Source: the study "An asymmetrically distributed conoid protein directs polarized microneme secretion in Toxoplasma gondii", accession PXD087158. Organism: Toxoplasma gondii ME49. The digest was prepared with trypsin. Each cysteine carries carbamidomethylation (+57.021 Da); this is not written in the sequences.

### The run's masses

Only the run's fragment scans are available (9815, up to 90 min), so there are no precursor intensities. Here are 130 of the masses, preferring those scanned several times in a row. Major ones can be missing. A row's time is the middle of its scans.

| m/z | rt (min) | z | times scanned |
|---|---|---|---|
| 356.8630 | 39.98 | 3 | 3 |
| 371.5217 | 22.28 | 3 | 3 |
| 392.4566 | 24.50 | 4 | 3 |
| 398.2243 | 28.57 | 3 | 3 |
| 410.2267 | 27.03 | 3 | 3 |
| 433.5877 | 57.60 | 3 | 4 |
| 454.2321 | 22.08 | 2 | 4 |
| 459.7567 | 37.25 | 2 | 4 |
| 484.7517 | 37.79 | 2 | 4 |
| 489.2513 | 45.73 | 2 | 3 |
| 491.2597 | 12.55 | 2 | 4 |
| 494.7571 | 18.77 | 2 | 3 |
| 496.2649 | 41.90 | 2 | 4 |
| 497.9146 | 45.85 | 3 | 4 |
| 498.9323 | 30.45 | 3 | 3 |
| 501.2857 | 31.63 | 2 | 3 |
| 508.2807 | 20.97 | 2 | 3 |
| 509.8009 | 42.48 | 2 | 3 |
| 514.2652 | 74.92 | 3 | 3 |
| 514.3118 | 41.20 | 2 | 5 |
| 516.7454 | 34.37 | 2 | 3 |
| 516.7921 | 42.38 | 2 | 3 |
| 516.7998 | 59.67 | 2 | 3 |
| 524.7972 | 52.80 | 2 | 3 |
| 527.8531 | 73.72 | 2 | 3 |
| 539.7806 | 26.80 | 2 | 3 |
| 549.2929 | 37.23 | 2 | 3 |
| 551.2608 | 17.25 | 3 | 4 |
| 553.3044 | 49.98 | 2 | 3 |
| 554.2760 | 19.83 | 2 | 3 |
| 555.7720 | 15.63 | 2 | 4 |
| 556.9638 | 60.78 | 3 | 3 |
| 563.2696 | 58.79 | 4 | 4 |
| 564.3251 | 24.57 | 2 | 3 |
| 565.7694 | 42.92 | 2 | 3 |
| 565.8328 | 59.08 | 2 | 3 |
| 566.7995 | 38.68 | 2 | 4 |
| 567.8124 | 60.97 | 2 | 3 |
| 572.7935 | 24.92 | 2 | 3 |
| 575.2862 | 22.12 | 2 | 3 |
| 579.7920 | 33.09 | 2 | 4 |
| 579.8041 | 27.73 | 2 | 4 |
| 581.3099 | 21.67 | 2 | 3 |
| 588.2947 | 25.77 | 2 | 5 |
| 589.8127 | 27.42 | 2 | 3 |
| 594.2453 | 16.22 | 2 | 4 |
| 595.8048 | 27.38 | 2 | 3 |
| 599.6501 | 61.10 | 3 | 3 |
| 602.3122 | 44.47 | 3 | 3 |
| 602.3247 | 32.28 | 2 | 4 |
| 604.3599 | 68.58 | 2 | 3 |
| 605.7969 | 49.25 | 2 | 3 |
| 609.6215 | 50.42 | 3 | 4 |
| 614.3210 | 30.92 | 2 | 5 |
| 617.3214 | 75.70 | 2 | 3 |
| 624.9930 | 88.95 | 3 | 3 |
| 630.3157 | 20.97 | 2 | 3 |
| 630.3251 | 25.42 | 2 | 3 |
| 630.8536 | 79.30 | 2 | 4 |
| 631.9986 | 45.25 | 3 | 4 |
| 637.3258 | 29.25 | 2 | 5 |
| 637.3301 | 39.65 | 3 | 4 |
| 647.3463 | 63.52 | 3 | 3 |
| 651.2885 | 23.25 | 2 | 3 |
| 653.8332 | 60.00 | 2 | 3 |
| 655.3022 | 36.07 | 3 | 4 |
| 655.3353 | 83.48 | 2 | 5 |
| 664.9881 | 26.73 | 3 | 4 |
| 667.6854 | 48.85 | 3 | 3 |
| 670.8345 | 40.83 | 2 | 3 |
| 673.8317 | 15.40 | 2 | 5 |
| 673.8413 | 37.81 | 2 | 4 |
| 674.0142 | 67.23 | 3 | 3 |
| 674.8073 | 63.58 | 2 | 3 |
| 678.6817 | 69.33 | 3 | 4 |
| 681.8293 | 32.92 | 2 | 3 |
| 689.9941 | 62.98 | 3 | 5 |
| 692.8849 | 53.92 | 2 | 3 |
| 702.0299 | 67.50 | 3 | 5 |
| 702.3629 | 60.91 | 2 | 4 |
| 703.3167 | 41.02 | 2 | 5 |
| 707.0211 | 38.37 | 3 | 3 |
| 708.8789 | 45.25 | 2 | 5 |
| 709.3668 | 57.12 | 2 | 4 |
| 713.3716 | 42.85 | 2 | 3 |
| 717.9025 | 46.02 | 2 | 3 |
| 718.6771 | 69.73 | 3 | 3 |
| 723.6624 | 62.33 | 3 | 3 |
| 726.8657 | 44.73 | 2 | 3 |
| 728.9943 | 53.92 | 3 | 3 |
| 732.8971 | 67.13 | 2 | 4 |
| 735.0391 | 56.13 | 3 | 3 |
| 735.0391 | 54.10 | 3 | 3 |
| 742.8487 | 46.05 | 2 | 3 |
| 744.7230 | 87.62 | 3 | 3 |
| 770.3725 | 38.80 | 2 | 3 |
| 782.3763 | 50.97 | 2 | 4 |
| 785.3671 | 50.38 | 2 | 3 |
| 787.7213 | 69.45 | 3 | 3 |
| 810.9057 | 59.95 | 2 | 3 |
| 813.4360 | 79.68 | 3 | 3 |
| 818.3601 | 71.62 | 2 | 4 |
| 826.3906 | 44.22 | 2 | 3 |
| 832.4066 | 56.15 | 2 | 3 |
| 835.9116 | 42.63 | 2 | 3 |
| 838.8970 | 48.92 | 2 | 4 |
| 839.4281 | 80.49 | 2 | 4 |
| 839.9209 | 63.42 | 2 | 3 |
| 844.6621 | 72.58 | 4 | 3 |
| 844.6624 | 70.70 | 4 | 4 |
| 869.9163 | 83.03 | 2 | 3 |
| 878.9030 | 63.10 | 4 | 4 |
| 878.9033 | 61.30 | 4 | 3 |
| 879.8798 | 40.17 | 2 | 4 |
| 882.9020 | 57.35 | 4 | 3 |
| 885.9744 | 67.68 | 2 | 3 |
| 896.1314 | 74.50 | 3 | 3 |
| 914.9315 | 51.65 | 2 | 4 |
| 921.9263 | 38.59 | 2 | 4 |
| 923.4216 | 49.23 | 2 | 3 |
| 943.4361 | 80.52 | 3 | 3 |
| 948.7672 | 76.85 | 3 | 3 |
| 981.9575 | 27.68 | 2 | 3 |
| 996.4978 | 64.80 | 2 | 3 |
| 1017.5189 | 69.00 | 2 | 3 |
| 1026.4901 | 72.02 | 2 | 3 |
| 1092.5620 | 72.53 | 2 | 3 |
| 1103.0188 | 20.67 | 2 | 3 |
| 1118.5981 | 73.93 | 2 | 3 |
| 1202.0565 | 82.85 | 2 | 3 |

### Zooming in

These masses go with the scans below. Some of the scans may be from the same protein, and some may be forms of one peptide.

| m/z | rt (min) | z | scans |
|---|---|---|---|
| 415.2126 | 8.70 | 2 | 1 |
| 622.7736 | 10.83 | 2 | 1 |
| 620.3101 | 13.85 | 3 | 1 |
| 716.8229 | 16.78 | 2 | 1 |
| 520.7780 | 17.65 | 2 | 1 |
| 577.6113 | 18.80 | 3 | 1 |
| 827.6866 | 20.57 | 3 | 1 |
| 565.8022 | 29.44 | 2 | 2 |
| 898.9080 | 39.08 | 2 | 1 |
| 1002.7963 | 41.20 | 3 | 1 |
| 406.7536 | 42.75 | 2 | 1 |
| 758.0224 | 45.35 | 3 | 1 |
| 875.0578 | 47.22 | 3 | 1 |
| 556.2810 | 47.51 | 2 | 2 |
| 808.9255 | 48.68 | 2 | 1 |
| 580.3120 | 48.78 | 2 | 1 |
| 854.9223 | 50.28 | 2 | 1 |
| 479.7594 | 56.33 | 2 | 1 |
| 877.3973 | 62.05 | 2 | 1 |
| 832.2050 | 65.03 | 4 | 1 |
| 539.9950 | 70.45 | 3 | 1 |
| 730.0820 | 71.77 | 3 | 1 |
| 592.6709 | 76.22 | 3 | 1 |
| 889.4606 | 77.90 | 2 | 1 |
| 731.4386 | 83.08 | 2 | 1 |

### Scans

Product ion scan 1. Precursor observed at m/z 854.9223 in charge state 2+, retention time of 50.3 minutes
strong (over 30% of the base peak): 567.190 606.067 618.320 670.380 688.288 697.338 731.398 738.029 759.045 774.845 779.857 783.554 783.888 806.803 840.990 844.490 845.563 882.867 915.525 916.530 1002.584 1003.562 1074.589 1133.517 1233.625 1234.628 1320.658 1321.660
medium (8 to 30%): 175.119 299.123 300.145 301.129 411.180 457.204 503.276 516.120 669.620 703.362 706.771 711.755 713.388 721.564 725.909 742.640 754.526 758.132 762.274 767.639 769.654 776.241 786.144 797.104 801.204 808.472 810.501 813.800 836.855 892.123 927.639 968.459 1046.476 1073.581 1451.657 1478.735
Peak assignments: 175.119 = y1 +R, 618.320 = y5, 731.398 = y6 +I, 844.490 = y7 +L, 915.525 = y8 +A, 1233.625 = y11 +CAS, 1320.658 = y12 +S, 713.388 = y6-18, 457.204 = b6-18, 916.530 = y8 isotope, 1234.628 = y11 isotope, 1321.660 = y12 isotope
Possible peptides:
#1 AATGSSCASALIDQVTR via the M+1 peak 99%

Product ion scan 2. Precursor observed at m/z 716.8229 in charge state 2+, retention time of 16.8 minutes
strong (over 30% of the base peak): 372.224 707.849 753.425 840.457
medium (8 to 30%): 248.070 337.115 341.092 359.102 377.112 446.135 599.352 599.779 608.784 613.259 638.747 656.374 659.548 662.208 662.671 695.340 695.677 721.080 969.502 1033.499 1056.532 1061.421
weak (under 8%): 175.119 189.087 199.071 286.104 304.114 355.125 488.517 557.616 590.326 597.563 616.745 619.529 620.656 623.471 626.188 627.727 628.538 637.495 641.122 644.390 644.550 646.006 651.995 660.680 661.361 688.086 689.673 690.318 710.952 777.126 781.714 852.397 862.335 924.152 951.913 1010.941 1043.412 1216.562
Peak assignments: 372.224 = y3 +PQK, 599.352 = y6 +GGL, 656.374 = y7 +G, 753.425 = y8 +P, 840.457 = y9 +S, 969.502 = y10 +E, 1056.532 = y11 +S, 1216.562 = y12 +C, 608.784 = y12^2+, 377.112 = b3 +ESC, 1061.421 = b11, 599.779 = y12-18^2+, 199.071 = b2-18, 359.102 = b3-18, 446.135 = b4-18, 662.208 = b6-18, 1043.412 = b11-18, 189.087 = a2, 248.070 = internal SC, 286.104 = internal SES-18, 304.114 = internal SES
Possible peptides:
#1 ESCSESPGGGLPQK 99%

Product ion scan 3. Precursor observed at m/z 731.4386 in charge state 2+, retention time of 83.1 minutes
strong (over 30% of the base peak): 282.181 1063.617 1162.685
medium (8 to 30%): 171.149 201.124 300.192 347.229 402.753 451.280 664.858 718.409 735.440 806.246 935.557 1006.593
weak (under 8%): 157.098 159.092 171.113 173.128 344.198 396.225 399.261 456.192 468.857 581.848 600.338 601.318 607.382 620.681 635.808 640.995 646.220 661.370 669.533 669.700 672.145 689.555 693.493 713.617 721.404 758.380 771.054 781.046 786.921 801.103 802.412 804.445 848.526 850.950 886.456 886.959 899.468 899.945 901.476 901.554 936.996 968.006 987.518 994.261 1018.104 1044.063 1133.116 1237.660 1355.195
Peak assignments: 347.229 = y3 +SLK, 607.382 = y5 +LF, 735.440 = y6 +Q, 848.526 = y7 +L, 935.557 = y8 +S, 1006.593 = y9 +A, 1063.617 = y10 +G, 1162.685 = y11 +V, 581.848 = y11^2+, 201.124 = b2 +LS, 300.192 = b3 +V, 399.261 = b4 +V, 718.409 = y6-17, 282.181 = b3-18, 173.128 = a2, 157.098 = internal VG
Possible peptides:
#1 LSVVGASLQLFSLK 99%

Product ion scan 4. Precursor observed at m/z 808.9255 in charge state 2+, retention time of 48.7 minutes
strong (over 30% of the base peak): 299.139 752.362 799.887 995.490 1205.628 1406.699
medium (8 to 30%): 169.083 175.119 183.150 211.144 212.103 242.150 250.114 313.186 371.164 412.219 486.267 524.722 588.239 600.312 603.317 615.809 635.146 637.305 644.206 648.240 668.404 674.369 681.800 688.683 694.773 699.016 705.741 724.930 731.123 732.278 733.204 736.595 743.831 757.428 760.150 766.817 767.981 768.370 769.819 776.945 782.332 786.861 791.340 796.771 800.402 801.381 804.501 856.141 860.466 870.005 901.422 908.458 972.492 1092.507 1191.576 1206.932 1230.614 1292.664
Peak assignments: 175.119 = y1 +R, 637.305 = y7, 908.458 = y10 +TGL, 995.490 = y11 +S, 1205.628 = y13 +PL, 603.317 = y13^2+, 1292.664 = y14 +S, 1406.699 = y15 +N, 211.144 = b2 +LP, 412.219 = b4 +NS, 183.150 = a2, 800.402 = prec-17^2+
Possible peptides:
#1 LPNSPLSTGLGGGYGAR 90%

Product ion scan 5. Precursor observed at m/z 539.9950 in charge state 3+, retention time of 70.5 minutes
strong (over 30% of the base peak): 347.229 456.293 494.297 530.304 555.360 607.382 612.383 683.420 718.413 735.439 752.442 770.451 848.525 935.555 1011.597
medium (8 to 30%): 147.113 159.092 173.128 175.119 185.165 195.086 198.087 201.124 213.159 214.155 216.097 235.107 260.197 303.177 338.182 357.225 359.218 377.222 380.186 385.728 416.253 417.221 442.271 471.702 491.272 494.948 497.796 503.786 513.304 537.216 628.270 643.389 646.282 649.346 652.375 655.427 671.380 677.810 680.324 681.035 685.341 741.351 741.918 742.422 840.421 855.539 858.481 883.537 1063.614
Compared with scan 3, this peptide measures about 156.10 Da heavier. Shared peaks include scan 3's y3, y5, y6, y7, y8 and y10. Shifted by that mass: that scan's b2 to 357.225 (b3 here), b3 to 456.293 (b4 here), b4 to 555.360 (b5 here).
Peak assignments: 147.113 = y1 +K, 260.197 = y2 +L, 347.229 = y3 +S, 494.297 = y4 +F, 607.382 = y5 +L, 735.439 = y6 +Q, 848.525 = y7 +L, 935.555 = y8 +S, 1063.614 = y10 +GA, 357.225 = b3 +RLS, 456.293 = b4 +V, 555.360 = b5 +V, 612.383 = b6 +G, 683.420 = b7 +A, 770.451 = b8 +S, 385.728 = b8^2+, 883.537 = b9 +L, 442.271 = b9^2+, 1011.597 = b10 +Q, 718.413 = y6-17, 359.218 = y6-18^2+, 416.253 = y7-17^2+, 752.442 = b8-18, 671.380 = b13-17^2+, 655.427 = a7, 855.539 = a9, 173.128 = internal LS-28, 198.087 = internal GAS-18, 201.124 = internal LS, 216.097 = internal GAS, 235.107 = internal FS
Possible peptides:
#1 RLSVVGASLQLFSLK 99%

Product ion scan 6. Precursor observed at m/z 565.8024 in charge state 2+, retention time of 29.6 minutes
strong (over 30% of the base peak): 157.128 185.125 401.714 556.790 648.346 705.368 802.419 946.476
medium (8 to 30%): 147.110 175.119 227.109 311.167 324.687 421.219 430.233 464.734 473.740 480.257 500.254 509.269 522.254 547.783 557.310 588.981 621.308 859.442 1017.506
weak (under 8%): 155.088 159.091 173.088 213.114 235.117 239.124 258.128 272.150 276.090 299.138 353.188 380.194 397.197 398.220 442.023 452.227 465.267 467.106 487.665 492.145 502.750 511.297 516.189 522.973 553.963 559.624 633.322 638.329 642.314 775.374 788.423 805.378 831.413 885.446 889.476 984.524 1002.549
Peak assignments: 175.119 = y1 +R, 480.257 = y4 +SAF, 648.346 = y6 +PA, 705.368 = y7 +G, 353.188 = y7^2+, 802.419 = y8 +P, 401.714 = y8^2+, 859.442 = y9 +G, 946.476 = y10 +S, 473.740 = y10^2+, 1017.506 = y11 +A, 421.219 = y9-18^2+, 464.734 = y10-18^2+, 500.254 = y11-18^2+, 299.138 = internal SGPG
Possible peptides:
#1 LASGPGPASAFR 99%

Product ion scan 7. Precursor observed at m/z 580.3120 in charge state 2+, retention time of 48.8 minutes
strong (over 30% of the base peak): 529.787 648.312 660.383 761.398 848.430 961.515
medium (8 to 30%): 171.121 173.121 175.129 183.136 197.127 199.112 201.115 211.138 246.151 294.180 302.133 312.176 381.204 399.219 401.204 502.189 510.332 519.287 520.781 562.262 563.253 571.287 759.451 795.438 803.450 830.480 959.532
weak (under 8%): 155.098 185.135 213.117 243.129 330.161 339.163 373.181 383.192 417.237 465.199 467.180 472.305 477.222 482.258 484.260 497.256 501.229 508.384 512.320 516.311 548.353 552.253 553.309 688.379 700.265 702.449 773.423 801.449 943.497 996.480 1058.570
Peak assignments: 648.312 = y5, 761.398 = y6 +L, 381.204 = y6^2+, 848.430 = y7 +S, 961.515 = y8 +L, 1058.570 = y9 +P, 529.787 = y9^2+, 399.219 = b4, 943.497 = y8-18, 520.781 = y9-18^2+, 294.180 = b3-18
Possible peptides:
#1 TPLSLECLAR 99%

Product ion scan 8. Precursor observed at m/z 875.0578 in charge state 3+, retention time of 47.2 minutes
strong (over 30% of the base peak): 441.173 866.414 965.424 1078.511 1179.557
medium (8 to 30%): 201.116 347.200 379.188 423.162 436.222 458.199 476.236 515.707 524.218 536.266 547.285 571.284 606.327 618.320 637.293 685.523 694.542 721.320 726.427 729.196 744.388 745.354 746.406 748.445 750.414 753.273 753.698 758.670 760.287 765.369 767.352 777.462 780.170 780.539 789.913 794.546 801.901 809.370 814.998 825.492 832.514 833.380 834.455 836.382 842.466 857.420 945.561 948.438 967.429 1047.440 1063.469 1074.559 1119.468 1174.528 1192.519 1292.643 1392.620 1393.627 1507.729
Peak assignments: 347.200 = y3 +TAR, 547.285 = y5 +AE, 618.320 = y6 +A, 948.438 = y9 +DSQ, 1063.469 = y10 +D, 1192.519 = y11 +E, 1392.620 = y13 +SL, 458.199 = b5, 441.173 = b5-17, 1393.627 = y13 isotope
Possible peptides:
#1 GQSNAM(+15.99)DGAQAALSLEDDSQAAETAR 90%

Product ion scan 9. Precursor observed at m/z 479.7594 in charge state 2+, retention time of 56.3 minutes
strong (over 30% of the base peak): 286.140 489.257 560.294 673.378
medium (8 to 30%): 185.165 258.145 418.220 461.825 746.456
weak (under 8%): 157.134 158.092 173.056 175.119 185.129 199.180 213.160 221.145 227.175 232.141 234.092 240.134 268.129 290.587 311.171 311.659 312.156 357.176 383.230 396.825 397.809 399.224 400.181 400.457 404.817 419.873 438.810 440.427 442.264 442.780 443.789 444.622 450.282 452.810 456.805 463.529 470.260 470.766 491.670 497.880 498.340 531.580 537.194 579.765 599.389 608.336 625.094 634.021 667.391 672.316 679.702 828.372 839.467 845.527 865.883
Peak assignments: 175.119 = y1 +R, 232.141 = y2 +G, 418.220 = y3 +W, 489.257 = y4 +A, 560.294 = y5 +A, 673.378 = y6 +L, 173.056 = b2 +DG, 286.140 = b3 +L, 399.224 = b4 +L, 470.260 = b5 +A, 158.092 = y1-17, 268.129 = b3-18, 258.145 = a3, 442.264 = a5, 157.134 = internal LA-28, 185.129 = internal LA, 199.180 = internal LL-28, 227.175 = internal LL
Possible peptides:
#1 DGLLAAWGR 99%

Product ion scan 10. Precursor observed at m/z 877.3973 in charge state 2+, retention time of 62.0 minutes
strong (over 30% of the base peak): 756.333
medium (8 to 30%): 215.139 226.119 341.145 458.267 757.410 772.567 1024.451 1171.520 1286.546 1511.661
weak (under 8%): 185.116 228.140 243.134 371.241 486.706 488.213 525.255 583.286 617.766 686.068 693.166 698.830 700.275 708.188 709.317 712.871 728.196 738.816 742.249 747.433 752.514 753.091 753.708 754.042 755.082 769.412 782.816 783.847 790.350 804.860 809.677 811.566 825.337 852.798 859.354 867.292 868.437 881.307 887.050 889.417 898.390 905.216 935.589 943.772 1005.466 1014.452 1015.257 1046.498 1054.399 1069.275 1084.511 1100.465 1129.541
Peak assignments: 371.241 = y3 +PVR, 458.267 = y4 +S, 790.350 = y7 +GCD, 1024.451 = y9 +FS, 1171.520 = y10 +F, 1286.546 = y11 +D, 1511.661 = y13 +PQ, 756.333 = y13^2+, 243.134 = b2 +IE, 215.139 = a2, 226.119 = internal PQ, 341.145 = internal PQD, 488.213 = internal PQDF
Possible peptides:
#1 IEPQDFFSGCDSPVR 99%

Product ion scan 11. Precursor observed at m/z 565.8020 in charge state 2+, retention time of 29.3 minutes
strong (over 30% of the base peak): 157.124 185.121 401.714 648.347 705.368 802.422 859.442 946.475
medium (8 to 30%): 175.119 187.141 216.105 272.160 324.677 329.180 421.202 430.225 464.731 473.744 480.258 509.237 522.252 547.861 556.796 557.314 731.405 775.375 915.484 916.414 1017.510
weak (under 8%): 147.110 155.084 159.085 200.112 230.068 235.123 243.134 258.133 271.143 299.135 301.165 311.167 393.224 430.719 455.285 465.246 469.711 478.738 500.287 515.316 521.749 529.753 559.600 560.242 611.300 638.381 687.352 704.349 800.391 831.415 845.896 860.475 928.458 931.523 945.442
The same precursor as scan 6 and at about the same time. Recurring here: scan 6's y6, y7, y8, y8^2+, y9, y10, y10^2+ and y11.
Peak assignments: 175.119 = y1 +R, 393.224 = y3 +AF, 480.258 = y4 +S, 648.347 = y6 +PA, 324.677 = y6^2+, 705.368 = y7 +G, 802.422 = y8 +P, 401.714 = y8^2+, 859.442 = y9 +G, 430.225 = y9^2+, 946.475 = y10 +S, 473.744 = y10^2+, 1017.510 = y11 +A, 272.160 = b3 +LAS, 329.180 = b4 +G, 687.352 = y7-18, 928.458 = y10-18, 464.731 = y10-18^2+, 465.246 = b6-18, 556.796 = prec-18^2+, 299.135 = internal SGPG
Possible peptides:
#1 LASGPGPASAFR 99%

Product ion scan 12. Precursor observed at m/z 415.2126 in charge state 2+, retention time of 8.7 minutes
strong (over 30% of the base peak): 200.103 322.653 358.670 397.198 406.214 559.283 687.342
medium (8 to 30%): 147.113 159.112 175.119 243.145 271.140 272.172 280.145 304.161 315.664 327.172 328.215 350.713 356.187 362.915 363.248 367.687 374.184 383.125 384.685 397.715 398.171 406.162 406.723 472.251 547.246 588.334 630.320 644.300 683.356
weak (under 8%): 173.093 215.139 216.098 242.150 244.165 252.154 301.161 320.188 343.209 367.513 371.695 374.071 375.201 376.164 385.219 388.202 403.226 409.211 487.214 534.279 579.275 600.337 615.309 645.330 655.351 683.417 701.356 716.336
Peak assignments: 175.119 = y1 +R, 272.172 = y2 +P, 343.209 = y3 +A, 472.251 = y4 +E, 559.283 = y5 +S, 280.145 = y5^2+, 630.320 = y6 +A, 315.664 = y6^2+, 687.342 = y7 +G, 200.103 = b3 +AAG, 271.140 = b4 +A, 487.214 = b6 +SE, 243.145 = a4, 216.098 = internal GAS
Possible peptides:
#1 AAGASEAPR 99%

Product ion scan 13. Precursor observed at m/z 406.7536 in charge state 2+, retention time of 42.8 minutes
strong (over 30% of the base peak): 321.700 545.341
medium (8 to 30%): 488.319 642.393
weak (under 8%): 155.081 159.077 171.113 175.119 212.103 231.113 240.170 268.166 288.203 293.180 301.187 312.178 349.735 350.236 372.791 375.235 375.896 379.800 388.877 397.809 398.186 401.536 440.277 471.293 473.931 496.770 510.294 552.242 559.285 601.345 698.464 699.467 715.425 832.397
Peak assignments: 175.119 = y1 +R, 288.203 = y2 +L, 375.235 = y3 +S, 488.319 = y4 +L, 545.341 = y5 +G, 642.393 = y6 +P, 321.700 = y6^2+, 171.113 = b2 +GL, 268.166 = b3 +P, 471.293 = y4-17, 240.170 = a3, 155.081 = internal PG
Possible peptides:
#1 GLPGLSLR 50%
#2 GLPGISLR 50%
The I/L forms fit the peaks equally well.

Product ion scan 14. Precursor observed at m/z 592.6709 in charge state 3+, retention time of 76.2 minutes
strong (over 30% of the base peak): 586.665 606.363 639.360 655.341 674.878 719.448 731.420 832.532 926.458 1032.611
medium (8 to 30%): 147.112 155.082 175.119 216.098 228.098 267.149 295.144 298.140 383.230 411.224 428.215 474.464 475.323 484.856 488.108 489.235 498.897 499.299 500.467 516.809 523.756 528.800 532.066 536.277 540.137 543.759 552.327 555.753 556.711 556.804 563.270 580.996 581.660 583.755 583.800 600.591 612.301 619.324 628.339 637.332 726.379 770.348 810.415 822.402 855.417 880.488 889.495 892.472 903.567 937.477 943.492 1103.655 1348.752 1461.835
Peak assignments: 147.112 = y1 +K, 475.323 = y4 +SLK, 606.363 = y5 +M, 719.448 = y6 +L, 832.532 = y7 +L, 903.567 = y8 +A, 1032.611 = y9 +E, 516.809 = y9^2+, 1103.655 = y10 +A, 552.327 = y10^2+, 639.360 = y12^2+ +SS, 1348.752 = y13 +A, 674.878 = y13^2+, 1461.835 = y14 +L, 731.420 = y14^2+, 216.098 = b2 +QS, 298.140 = b3-17, 411.224 = b4-17, 655.341 = b7-18, 726.379 = b8-18, 855.417 = b9-18, 926.458 = b10-18, 586.665 = prec-18^3+
Possible peptides:
#1 QSVLASSAEALLMSLKK 99%

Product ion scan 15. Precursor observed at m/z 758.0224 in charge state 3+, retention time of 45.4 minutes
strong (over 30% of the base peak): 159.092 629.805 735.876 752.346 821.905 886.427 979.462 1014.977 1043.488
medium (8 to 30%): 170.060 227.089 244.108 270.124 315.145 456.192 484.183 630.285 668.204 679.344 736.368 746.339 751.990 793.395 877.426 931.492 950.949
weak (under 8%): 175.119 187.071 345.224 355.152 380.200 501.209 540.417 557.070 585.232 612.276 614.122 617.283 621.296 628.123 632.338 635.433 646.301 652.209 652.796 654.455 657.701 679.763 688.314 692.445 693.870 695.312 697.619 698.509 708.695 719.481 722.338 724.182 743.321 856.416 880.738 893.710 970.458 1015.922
Peak assignments: 175.119 = y1 +R, 345.224 = y3 +GL, 629.805 = y11^2+, 679.344 = y12^2+ +V, 735.876 = y13^2+ +L, 793.395 = y14^2+ +D, 821.905 = y15^2+ +G, 886.427 = y16^2+ +E, 950.949 = y17^2+ +E, 979.462 = y18^2+ +G, 1014.977 = y19^2+ +A, 1043.488 = y20^2+ +G, 244.108 = b2 +WG, 315.145 = b3 +A, 501.209 = b5 +GE, 621.296 = y11-17^2+, 877.426 = y16-18^2+, 970.458 = y18-18^2+, 752.346 = prec-17^3+, 187.071 = internal GE, 159.092 = immonium W
Possible peptides:
#1 WGAGEEGDLVPASEDREEGLR 99%

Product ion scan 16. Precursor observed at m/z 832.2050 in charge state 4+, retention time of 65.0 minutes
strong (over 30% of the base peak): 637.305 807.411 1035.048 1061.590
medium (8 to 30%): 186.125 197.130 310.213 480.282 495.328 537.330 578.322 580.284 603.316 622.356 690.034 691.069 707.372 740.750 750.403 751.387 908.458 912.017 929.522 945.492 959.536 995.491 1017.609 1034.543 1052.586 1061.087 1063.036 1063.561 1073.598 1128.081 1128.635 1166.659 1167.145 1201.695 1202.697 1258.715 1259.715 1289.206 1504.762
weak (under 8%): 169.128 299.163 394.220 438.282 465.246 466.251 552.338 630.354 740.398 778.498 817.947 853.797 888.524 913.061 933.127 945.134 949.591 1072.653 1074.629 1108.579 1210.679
Against scan 4, the neutral mass is about 1708.95 Da heavier. Recurring here: that scan's y7, y10, y11 and y13^2+.
Peak assignments: 580.284 = y6, 637.305 = y7 +G, 807.411 = y9 +GL, 908.458 = y10 +T, 995.491 = y11 +S, 1108.579 = y12 +L, 603.316 = y13^2+ +P, 1034.543 = y21^2+, 690.034 = y21^3+, 817.947 = y34^4+, 186.125 = b2 +GK, 495.328 = b5 +PVL, 888.524 = b10, 480.282 = b11^2+ +A, 1072.653 = b12 +L, 1201.695 = b13 +E, 1258.715 = b14 +G, 912.017 = b19^2+, 1061.087 = b22^2+ +PNS, 1052.586 = b22-17^2+, 197.130 = internal PV, 310.213 = internal PVL, 465.246 = internal PGPAAA, 1035.048 = y21^2+ isotope, 1061.590 = b22^2+ isotope, 1202.697 = b13 isotope, 1259.715 = b14 isotope
Possible peptides:
#1 GKPVLPGPAAALEGPPEKLPNSPLSTGLGGGYGAR 90%

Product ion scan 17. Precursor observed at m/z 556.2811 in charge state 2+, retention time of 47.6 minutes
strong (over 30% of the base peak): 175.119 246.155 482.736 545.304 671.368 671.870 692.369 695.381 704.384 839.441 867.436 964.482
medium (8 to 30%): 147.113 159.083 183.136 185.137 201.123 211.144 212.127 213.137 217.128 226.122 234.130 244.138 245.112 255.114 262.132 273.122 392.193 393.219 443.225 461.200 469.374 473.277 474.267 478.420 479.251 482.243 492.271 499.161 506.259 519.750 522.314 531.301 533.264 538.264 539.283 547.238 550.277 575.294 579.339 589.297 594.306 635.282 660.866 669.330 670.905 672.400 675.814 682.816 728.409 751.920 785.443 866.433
Peak assignments: 175.119 = y1 +R, 246.155 = y2 +A, 474.267 = y4 +ID, 545.304 = y5 +A, 692.369 = y6 +F, 839.441 = y7 +F, 273.122 = b3 +ASN
Possible peptides:
#1 ASNFFAIDAR 99%

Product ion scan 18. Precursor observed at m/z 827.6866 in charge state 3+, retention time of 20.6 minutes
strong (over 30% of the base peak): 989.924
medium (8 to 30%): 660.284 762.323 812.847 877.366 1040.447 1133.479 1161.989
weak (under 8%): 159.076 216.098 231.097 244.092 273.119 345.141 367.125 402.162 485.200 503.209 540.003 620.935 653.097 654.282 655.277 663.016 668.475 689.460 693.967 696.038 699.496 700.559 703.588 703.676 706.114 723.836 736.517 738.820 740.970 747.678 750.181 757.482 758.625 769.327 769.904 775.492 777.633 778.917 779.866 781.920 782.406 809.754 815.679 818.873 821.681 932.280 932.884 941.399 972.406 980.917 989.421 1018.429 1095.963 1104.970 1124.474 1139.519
Peak assignments: 762.323 = y14^2+, 812.847 = y15^2+ +T, 877.366 = y16^2+ +E, 941.399 = y17^2+ +Q, 989.924 = y18^2+ +P, 1040.447 = y19^2+ +T, 1104.970 = y20^2+ +E, 1133.479 = y21^2+ +G, 1161.989 = y22^2+ +G, 159.076 = b2 +SA, 216.098 = b3 +G, 273.119 = b4 +G, 402.162 = b5 +E, 503.209 = b6 +T, 660.284 = y12-18^2+, 932.884 = y17-17^2+, 980.917 = y18-18^2+, 1095.963 = y20-18^2+, 1124.474 = y21-18^2+, 485.200 = b6-18, 821.681 = prec-18^3+, 231.097 = internal ET, 244.092 = internal GGE, 345.141 = internal GGET
Possible peptides:
#1 SAGGETPQETGEMETDRGETGGER 90%

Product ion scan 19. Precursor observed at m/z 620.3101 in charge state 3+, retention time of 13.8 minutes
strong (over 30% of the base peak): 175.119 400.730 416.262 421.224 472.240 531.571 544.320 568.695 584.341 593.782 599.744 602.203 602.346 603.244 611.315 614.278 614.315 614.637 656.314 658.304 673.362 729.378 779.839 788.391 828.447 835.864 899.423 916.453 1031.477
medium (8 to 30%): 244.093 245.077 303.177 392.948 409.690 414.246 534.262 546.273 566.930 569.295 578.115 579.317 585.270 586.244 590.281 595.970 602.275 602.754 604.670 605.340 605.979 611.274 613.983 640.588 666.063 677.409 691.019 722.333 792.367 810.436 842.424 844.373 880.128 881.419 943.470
Peak assignments: 175.119 = y1 +R, 303.177 = y2 +Q, 416.262 = y3 +I, 544.320 = y4 +Q, 673.362 = y5 +E, 788.391 = y6 +D, 916.453 = y7 +Q, 1031.477 = y8 +D, 729.378 = b6, 828.447 = b7 +V, 943.470 = b8 +D, 472.240 = b8^2+, 593.782 = b10^2+ +QD, 658.304 = b11^2+ +E, 722.333 = b12^2+ +Q, 899.423 = y7-17, 810.436 = b7-18, 585.270 = b10-17^2+, 614.637 = prec-17^3+, 244.093 = internal DQ, 245.077 = internal ED
Possible peptides:
#1 KVKEDEVDQDEQIQR 99%

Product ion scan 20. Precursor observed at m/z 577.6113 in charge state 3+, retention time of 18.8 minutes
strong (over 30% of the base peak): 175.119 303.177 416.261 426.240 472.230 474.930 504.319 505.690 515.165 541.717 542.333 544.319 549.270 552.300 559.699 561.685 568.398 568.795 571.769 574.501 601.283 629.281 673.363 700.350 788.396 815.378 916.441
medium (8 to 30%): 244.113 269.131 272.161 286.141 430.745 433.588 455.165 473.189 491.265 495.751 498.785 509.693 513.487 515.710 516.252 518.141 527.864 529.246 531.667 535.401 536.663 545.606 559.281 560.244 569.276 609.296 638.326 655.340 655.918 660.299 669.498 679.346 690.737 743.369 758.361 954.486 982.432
Against scan 19, this peptide measures about 128.10 Da lighter. Recurring here: that scan's y1, y2, y3, y4, y5, y6 and y7. Moved by the same mass: that scan's b6 to 601.283 (b5 here), b7 to 700.350 (b6 here), b8 to 815.378 (b7 here).
Peak assignments: 175.119 = y1 +R, 303.177 = y2 +Q, 416.261 = y3 +I, 544.319 = y4 +Q, 673.363 = y5 +E, 788.396 = y6 +D, 916.441 = y7 +Q, 601.283 = b5, 700.350 = b6 +V, 815.378 = b7 +D, 473.189 = internal EDEV
Possible peptides:
#1 VKEDEVDQDEQIQR 99%

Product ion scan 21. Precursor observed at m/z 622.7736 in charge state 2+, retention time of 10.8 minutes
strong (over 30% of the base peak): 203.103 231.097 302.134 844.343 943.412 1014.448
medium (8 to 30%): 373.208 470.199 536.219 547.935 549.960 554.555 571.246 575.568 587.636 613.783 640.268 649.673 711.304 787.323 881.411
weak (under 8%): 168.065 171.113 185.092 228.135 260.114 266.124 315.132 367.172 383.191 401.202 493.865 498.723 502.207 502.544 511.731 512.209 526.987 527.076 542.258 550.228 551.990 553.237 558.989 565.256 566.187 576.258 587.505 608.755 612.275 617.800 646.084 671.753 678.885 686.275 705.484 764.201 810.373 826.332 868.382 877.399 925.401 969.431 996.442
Peak assignments: 470.199 = y4, 571.246 = y5 +T, 686.275 = y6 +D, 787.323 = y7 +T, 844.343 = y8 +G, 943.412 = y9 +V, 1014.448 = y10 +A, 231.097 = b2 +TE, 302.134 = b3 +A, 401.202 = b4 +V, 315.132 = y3-18, 553.237 = y5-18, 826.332 = y8-18, 925.401 = y9-18, 996.442 = y10-18, 498.723 = y10-18^2+, 383.191 = b4-18, 511.731 = b10-18^2+, 203.103 = a2, 373.208 = a4, 171.113 = internal AV, 228.135 = internal AVG, 266.124 = internal HQ, 367.172 = internal THQ
Possible peptides:
#1 TEAVGTDTHQAD 99%

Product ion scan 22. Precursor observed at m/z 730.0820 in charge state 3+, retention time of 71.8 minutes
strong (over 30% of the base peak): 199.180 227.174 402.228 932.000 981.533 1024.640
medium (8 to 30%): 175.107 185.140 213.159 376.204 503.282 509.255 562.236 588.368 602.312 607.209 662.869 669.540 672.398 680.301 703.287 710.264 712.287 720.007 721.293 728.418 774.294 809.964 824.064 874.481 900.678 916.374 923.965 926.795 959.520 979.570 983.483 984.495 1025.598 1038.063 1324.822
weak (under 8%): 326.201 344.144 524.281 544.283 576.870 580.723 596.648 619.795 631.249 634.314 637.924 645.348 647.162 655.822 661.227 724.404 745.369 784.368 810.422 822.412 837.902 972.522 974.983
Peak assignments: 503.282 = y5, 1024.640 = y10, 576.870 = y11^2+ +K, 1324.822 = y13 +TA, 809.964 = y15^2+ +YM, 874.481 = y16^2+ +E, 932.000 = y17^2+ +D, 981.533 = y18^2+ +V, 1038.063 = y19^2+ +L, 227.174 = b2 +LL, 972.522 = y18-18^2+, 199.180 = a2, 724.404 = prec-17^3+, 213.159 = internal LV, 344.144 = internal VDE
Possible peptides:
#1 LLVDEYMTAKPVLLVTPTGK 99%

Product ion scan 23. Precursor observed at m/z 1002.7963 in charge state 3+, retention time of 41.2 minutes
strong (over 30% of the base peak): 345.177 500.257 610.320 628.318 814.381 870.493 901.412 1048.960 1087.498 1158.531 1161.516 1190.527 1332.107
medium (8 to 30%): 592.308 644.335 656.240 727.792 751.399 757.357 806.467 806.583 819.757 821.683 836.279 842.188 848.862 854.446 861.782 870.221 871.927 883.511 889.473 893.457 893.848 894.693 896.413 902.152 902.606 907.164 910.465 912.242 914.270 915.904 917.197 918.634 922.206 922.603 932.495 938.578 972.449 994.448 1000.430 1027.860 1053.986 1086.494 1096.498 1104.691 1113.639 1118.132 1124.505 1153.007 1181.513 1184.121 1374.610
Peak assignments: 500.257 = y6, 757.357 = y9 +EGA, 814.381 = y10 +G, 901.412 = y11 +S, 972.449 = y12 +A, 1086.494 = y13 +N, 345.177 = b4, 910.465 = b11, 610.320 = b7-18, 1087.498 = y13 isotope
Possible peptides:
#1 SVGTPSVGPAGPPPVCGDSEANASGEGAGGGGPR via the M+1 peak 85%
#2 other 15%

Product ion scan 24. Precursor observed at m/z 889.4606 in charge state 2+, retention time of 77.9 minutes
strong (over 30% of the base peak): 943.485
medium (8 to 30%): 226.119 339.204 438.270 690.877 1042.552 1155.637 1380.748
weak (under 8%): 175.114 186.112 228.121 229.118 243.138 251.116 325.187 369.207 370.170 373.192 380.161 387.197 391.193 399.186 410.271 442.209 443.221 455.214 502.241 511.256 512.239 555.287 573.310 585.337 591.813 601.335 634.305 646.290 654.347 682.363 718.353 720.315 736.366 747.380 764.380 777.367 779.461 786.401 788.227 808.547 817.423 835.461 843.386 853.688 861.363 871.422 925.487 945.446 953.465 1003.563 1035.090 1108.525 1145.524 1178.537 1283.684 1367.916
Peak assignments: 391.193 = y3 +TDR, 943.485 = y9, 1042.552 = y10 +V, 1155.637 = y11 +L, 1283.684 = y12 +Q, 1380.748 = y13 +P, 690.877 = y13^2+, 736.366 = b6, 682.363 = y13-17^2+, 380.161 = b3-18, 718.353 = b6-18, 817.423 = b7-18, 226.119 = internal PQ, 339.204 = internal PQL, 438.270 = internal PQLV
Possible peptides:
#1 YSFPQLVPVLGADTDR 90%

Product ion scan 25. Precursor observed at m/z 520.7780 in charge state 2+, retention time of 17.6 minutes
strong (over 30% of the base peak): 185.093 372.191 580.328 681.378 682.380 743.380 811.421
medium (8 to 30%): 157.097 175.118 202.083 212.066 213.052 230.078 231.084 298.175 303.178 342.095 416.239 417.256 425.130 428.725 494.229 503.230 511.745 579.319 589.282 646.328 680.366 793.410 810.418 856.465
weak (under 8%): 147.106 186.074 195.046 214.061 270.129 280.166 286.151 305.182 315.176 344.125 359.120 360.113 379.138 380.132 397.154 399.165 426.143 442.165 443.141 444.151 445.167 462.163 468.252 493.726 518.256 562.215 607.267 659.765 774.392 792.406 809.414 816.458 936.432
Peak assignments: 175.118 = y1 +R, 303.178 = y3 +AG, 646.328 = y8, 743.380 = y9 +P, 372.191 = y9^2+, 856.465 = y10 +L, 185.093 = b2 +SP, 298.175 = b3 +L, 809.414 = b10, 286.151 = y3-17, 468.252 = y11-18^2+, 280.166 = b3-18, 157.097 = a2
Possible peptides:
#1 SPLPGAGSAAGR 99%

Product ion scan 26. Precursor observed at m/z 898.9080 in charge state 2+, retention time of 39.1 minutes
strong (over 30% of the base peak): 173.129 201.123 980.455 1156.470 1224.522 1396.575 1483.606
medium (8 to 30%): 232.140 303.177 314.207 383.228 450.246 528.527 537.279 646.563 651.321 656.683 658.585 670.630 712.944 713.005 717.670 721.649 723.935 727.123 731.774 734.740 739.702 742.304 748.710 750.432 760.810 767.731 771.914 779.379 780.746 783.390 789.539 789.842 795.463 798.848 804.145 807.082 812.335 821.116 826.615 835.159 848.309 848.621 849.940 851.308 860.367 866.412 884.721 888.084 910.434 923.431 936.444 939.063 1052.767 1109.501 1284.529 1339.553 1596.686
Peak assignments: 232.140 = y2 +GR, 303.177 = y3 +A, 450.246 = y4 +F, 537.279 = y5 +S, 651.321 = y6 +N, 779.379 = y7 +Q, 866.412 = y8 +S, 923.431 = y9 +G, 980.455 = y10 +G, 1109.501 = y11 +E, 1224.522 = y12 +D, 1339.553 = y13 +D, 1396.575 = y14 +G, 1483.606 = y15 +S, 742.304 = y15^2+, 1596.686 = y16 +L, 798.848 = y16^2+, 201.123 = b2 +SL, 314.207 = b3 +L, 789.842 = y16-18^2+, 383.228 = b4-18, 173.129 = a2
Possible peptides:
#1 SLLSGDDEGGSQNSFAGR 99%

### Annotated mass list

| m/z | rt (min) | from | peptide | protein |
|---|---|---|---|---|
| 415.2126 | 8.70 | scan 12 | AAGASEAPR | Uncharacterized protein (S8EW31) |
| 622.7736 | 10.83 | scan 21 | TEAVGTDTHQAD | Uncharacterized protein (S8EW31) |
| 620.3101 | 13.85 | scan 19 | KVKEDEVDQDEQIQR | Uncharacterized protein (S8EW31) |
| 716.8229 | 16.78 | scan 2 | ESCSESPGGGLPQK | Uncharacterized protein (S8EW31) |
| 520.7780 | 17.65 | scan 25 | SPLPGAGSAAGR | Uncharacterized protein (S8EW31) |
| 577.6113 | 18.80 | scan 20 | VKEDEVDQDEQIQR | Uncharacterized protein (S8EW31) |
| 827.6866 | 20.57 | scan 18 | SAGGETPQETGEMETDRGETGGER | Uncharacterized protein (S8EW31) |
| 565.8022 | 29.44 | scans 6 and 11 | LASGPGPASAFR | Uncharacterized protein (S8EW31) |
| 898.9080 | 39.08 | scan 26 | SLLSGDDEGGSQNSFAGR | Uncharacterized protein (S8EW31) |
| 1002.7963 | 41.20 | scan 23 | SVGTPSVGPAGPPPVCGDSEANASGEGAGGGGPR via the M+1 peak | Uncharacterized protein (S8EW31) |
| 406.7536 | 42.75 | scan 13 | GLPGLSLR (I or L uncertain) | Uncharacterized protein (S8EW31) |
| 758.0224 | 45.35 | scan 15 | WGAGEEGDLVPASEDREEGLR | Uncharacterized protein (S8EW31) |
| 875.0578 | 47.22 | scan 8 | GQSNAM(+15.99)DGAQAALSLEDDSQAAETAR | Uncharacterized protein (S8EW31) |
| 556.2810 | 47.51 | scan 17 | ASNFFAIDAR | Uncharacterized protein (S8EW31) |
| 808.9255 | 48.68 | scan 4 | LPNSPLSTGLGGGYGAR | Uncharacterized protein (S8EW31) |
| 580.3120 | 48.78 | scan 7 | TPLSLECLAR | Uncharacterized protein (S8EW31) |
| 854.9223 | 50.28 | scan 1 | AATGSSCASALIDQVTR via the M+1 peak | Uncharacterized protein (S8EW31) |
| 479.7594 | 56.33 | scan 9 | DGLLAAWGR | Uncharacterized protein (S8EW31) |
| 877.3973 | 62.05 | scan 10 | IEPQDFFSGCDSPVR | Uncharacterized protein (S8EW31) |
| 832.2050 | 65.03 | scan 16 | GKPVLPGPAAALEGPPEKLPNSPLSTGLGGGYGAR | Uncharacterized protein (S8EW31) |
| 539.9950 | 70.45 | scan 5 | RLSVVGASLQLFSLK | Uncharacterized protein (S8EW85) |
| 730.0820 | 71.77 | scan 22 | LLVDEYMTAKPVLLVTPTGK | Uncharacterized protein (S8EW85) |
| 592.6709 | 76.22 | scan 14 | QSVLASSAEALLMSLKK | Uncharacterized protein (S8EW31) |
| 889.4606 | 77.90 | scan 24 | YSFPQLVPVLGADTDR | Uncharacterized protein (S8EW31) |
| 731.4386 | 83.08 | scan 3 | LSVVGASLQLFSLK | Uncharacterized protein (S8EW85) |

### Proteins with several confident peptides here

- Scans 1, 2, 4, 6, 7, 8, 9, 10, 11, 12, 13, 14, 15, 16, 17, 18, 19, 20, 21, 23, 24, 25 and 26: 22 peptides of Uncharacterized protein (TGME49_214140, S8EW31). These scans cover residues 351-384, 492-509, 528-544, 604-650, 676-690, 737-748, 843-852, 1102-1117, 1130-1138, 1177-1212, 1341-1350, 1362-1370, 1437-1462, 1509-1525, 1570-1577, 1620-1643, 1823-1836 and 1964-1975 of its 1975 residues.
- Scans 3, 5 and 22: 3 peptides of Uncharacterized protein (TGME49_265520, S8EW85). These scans cover residues 178-197 and 401-415 of its 512 residues.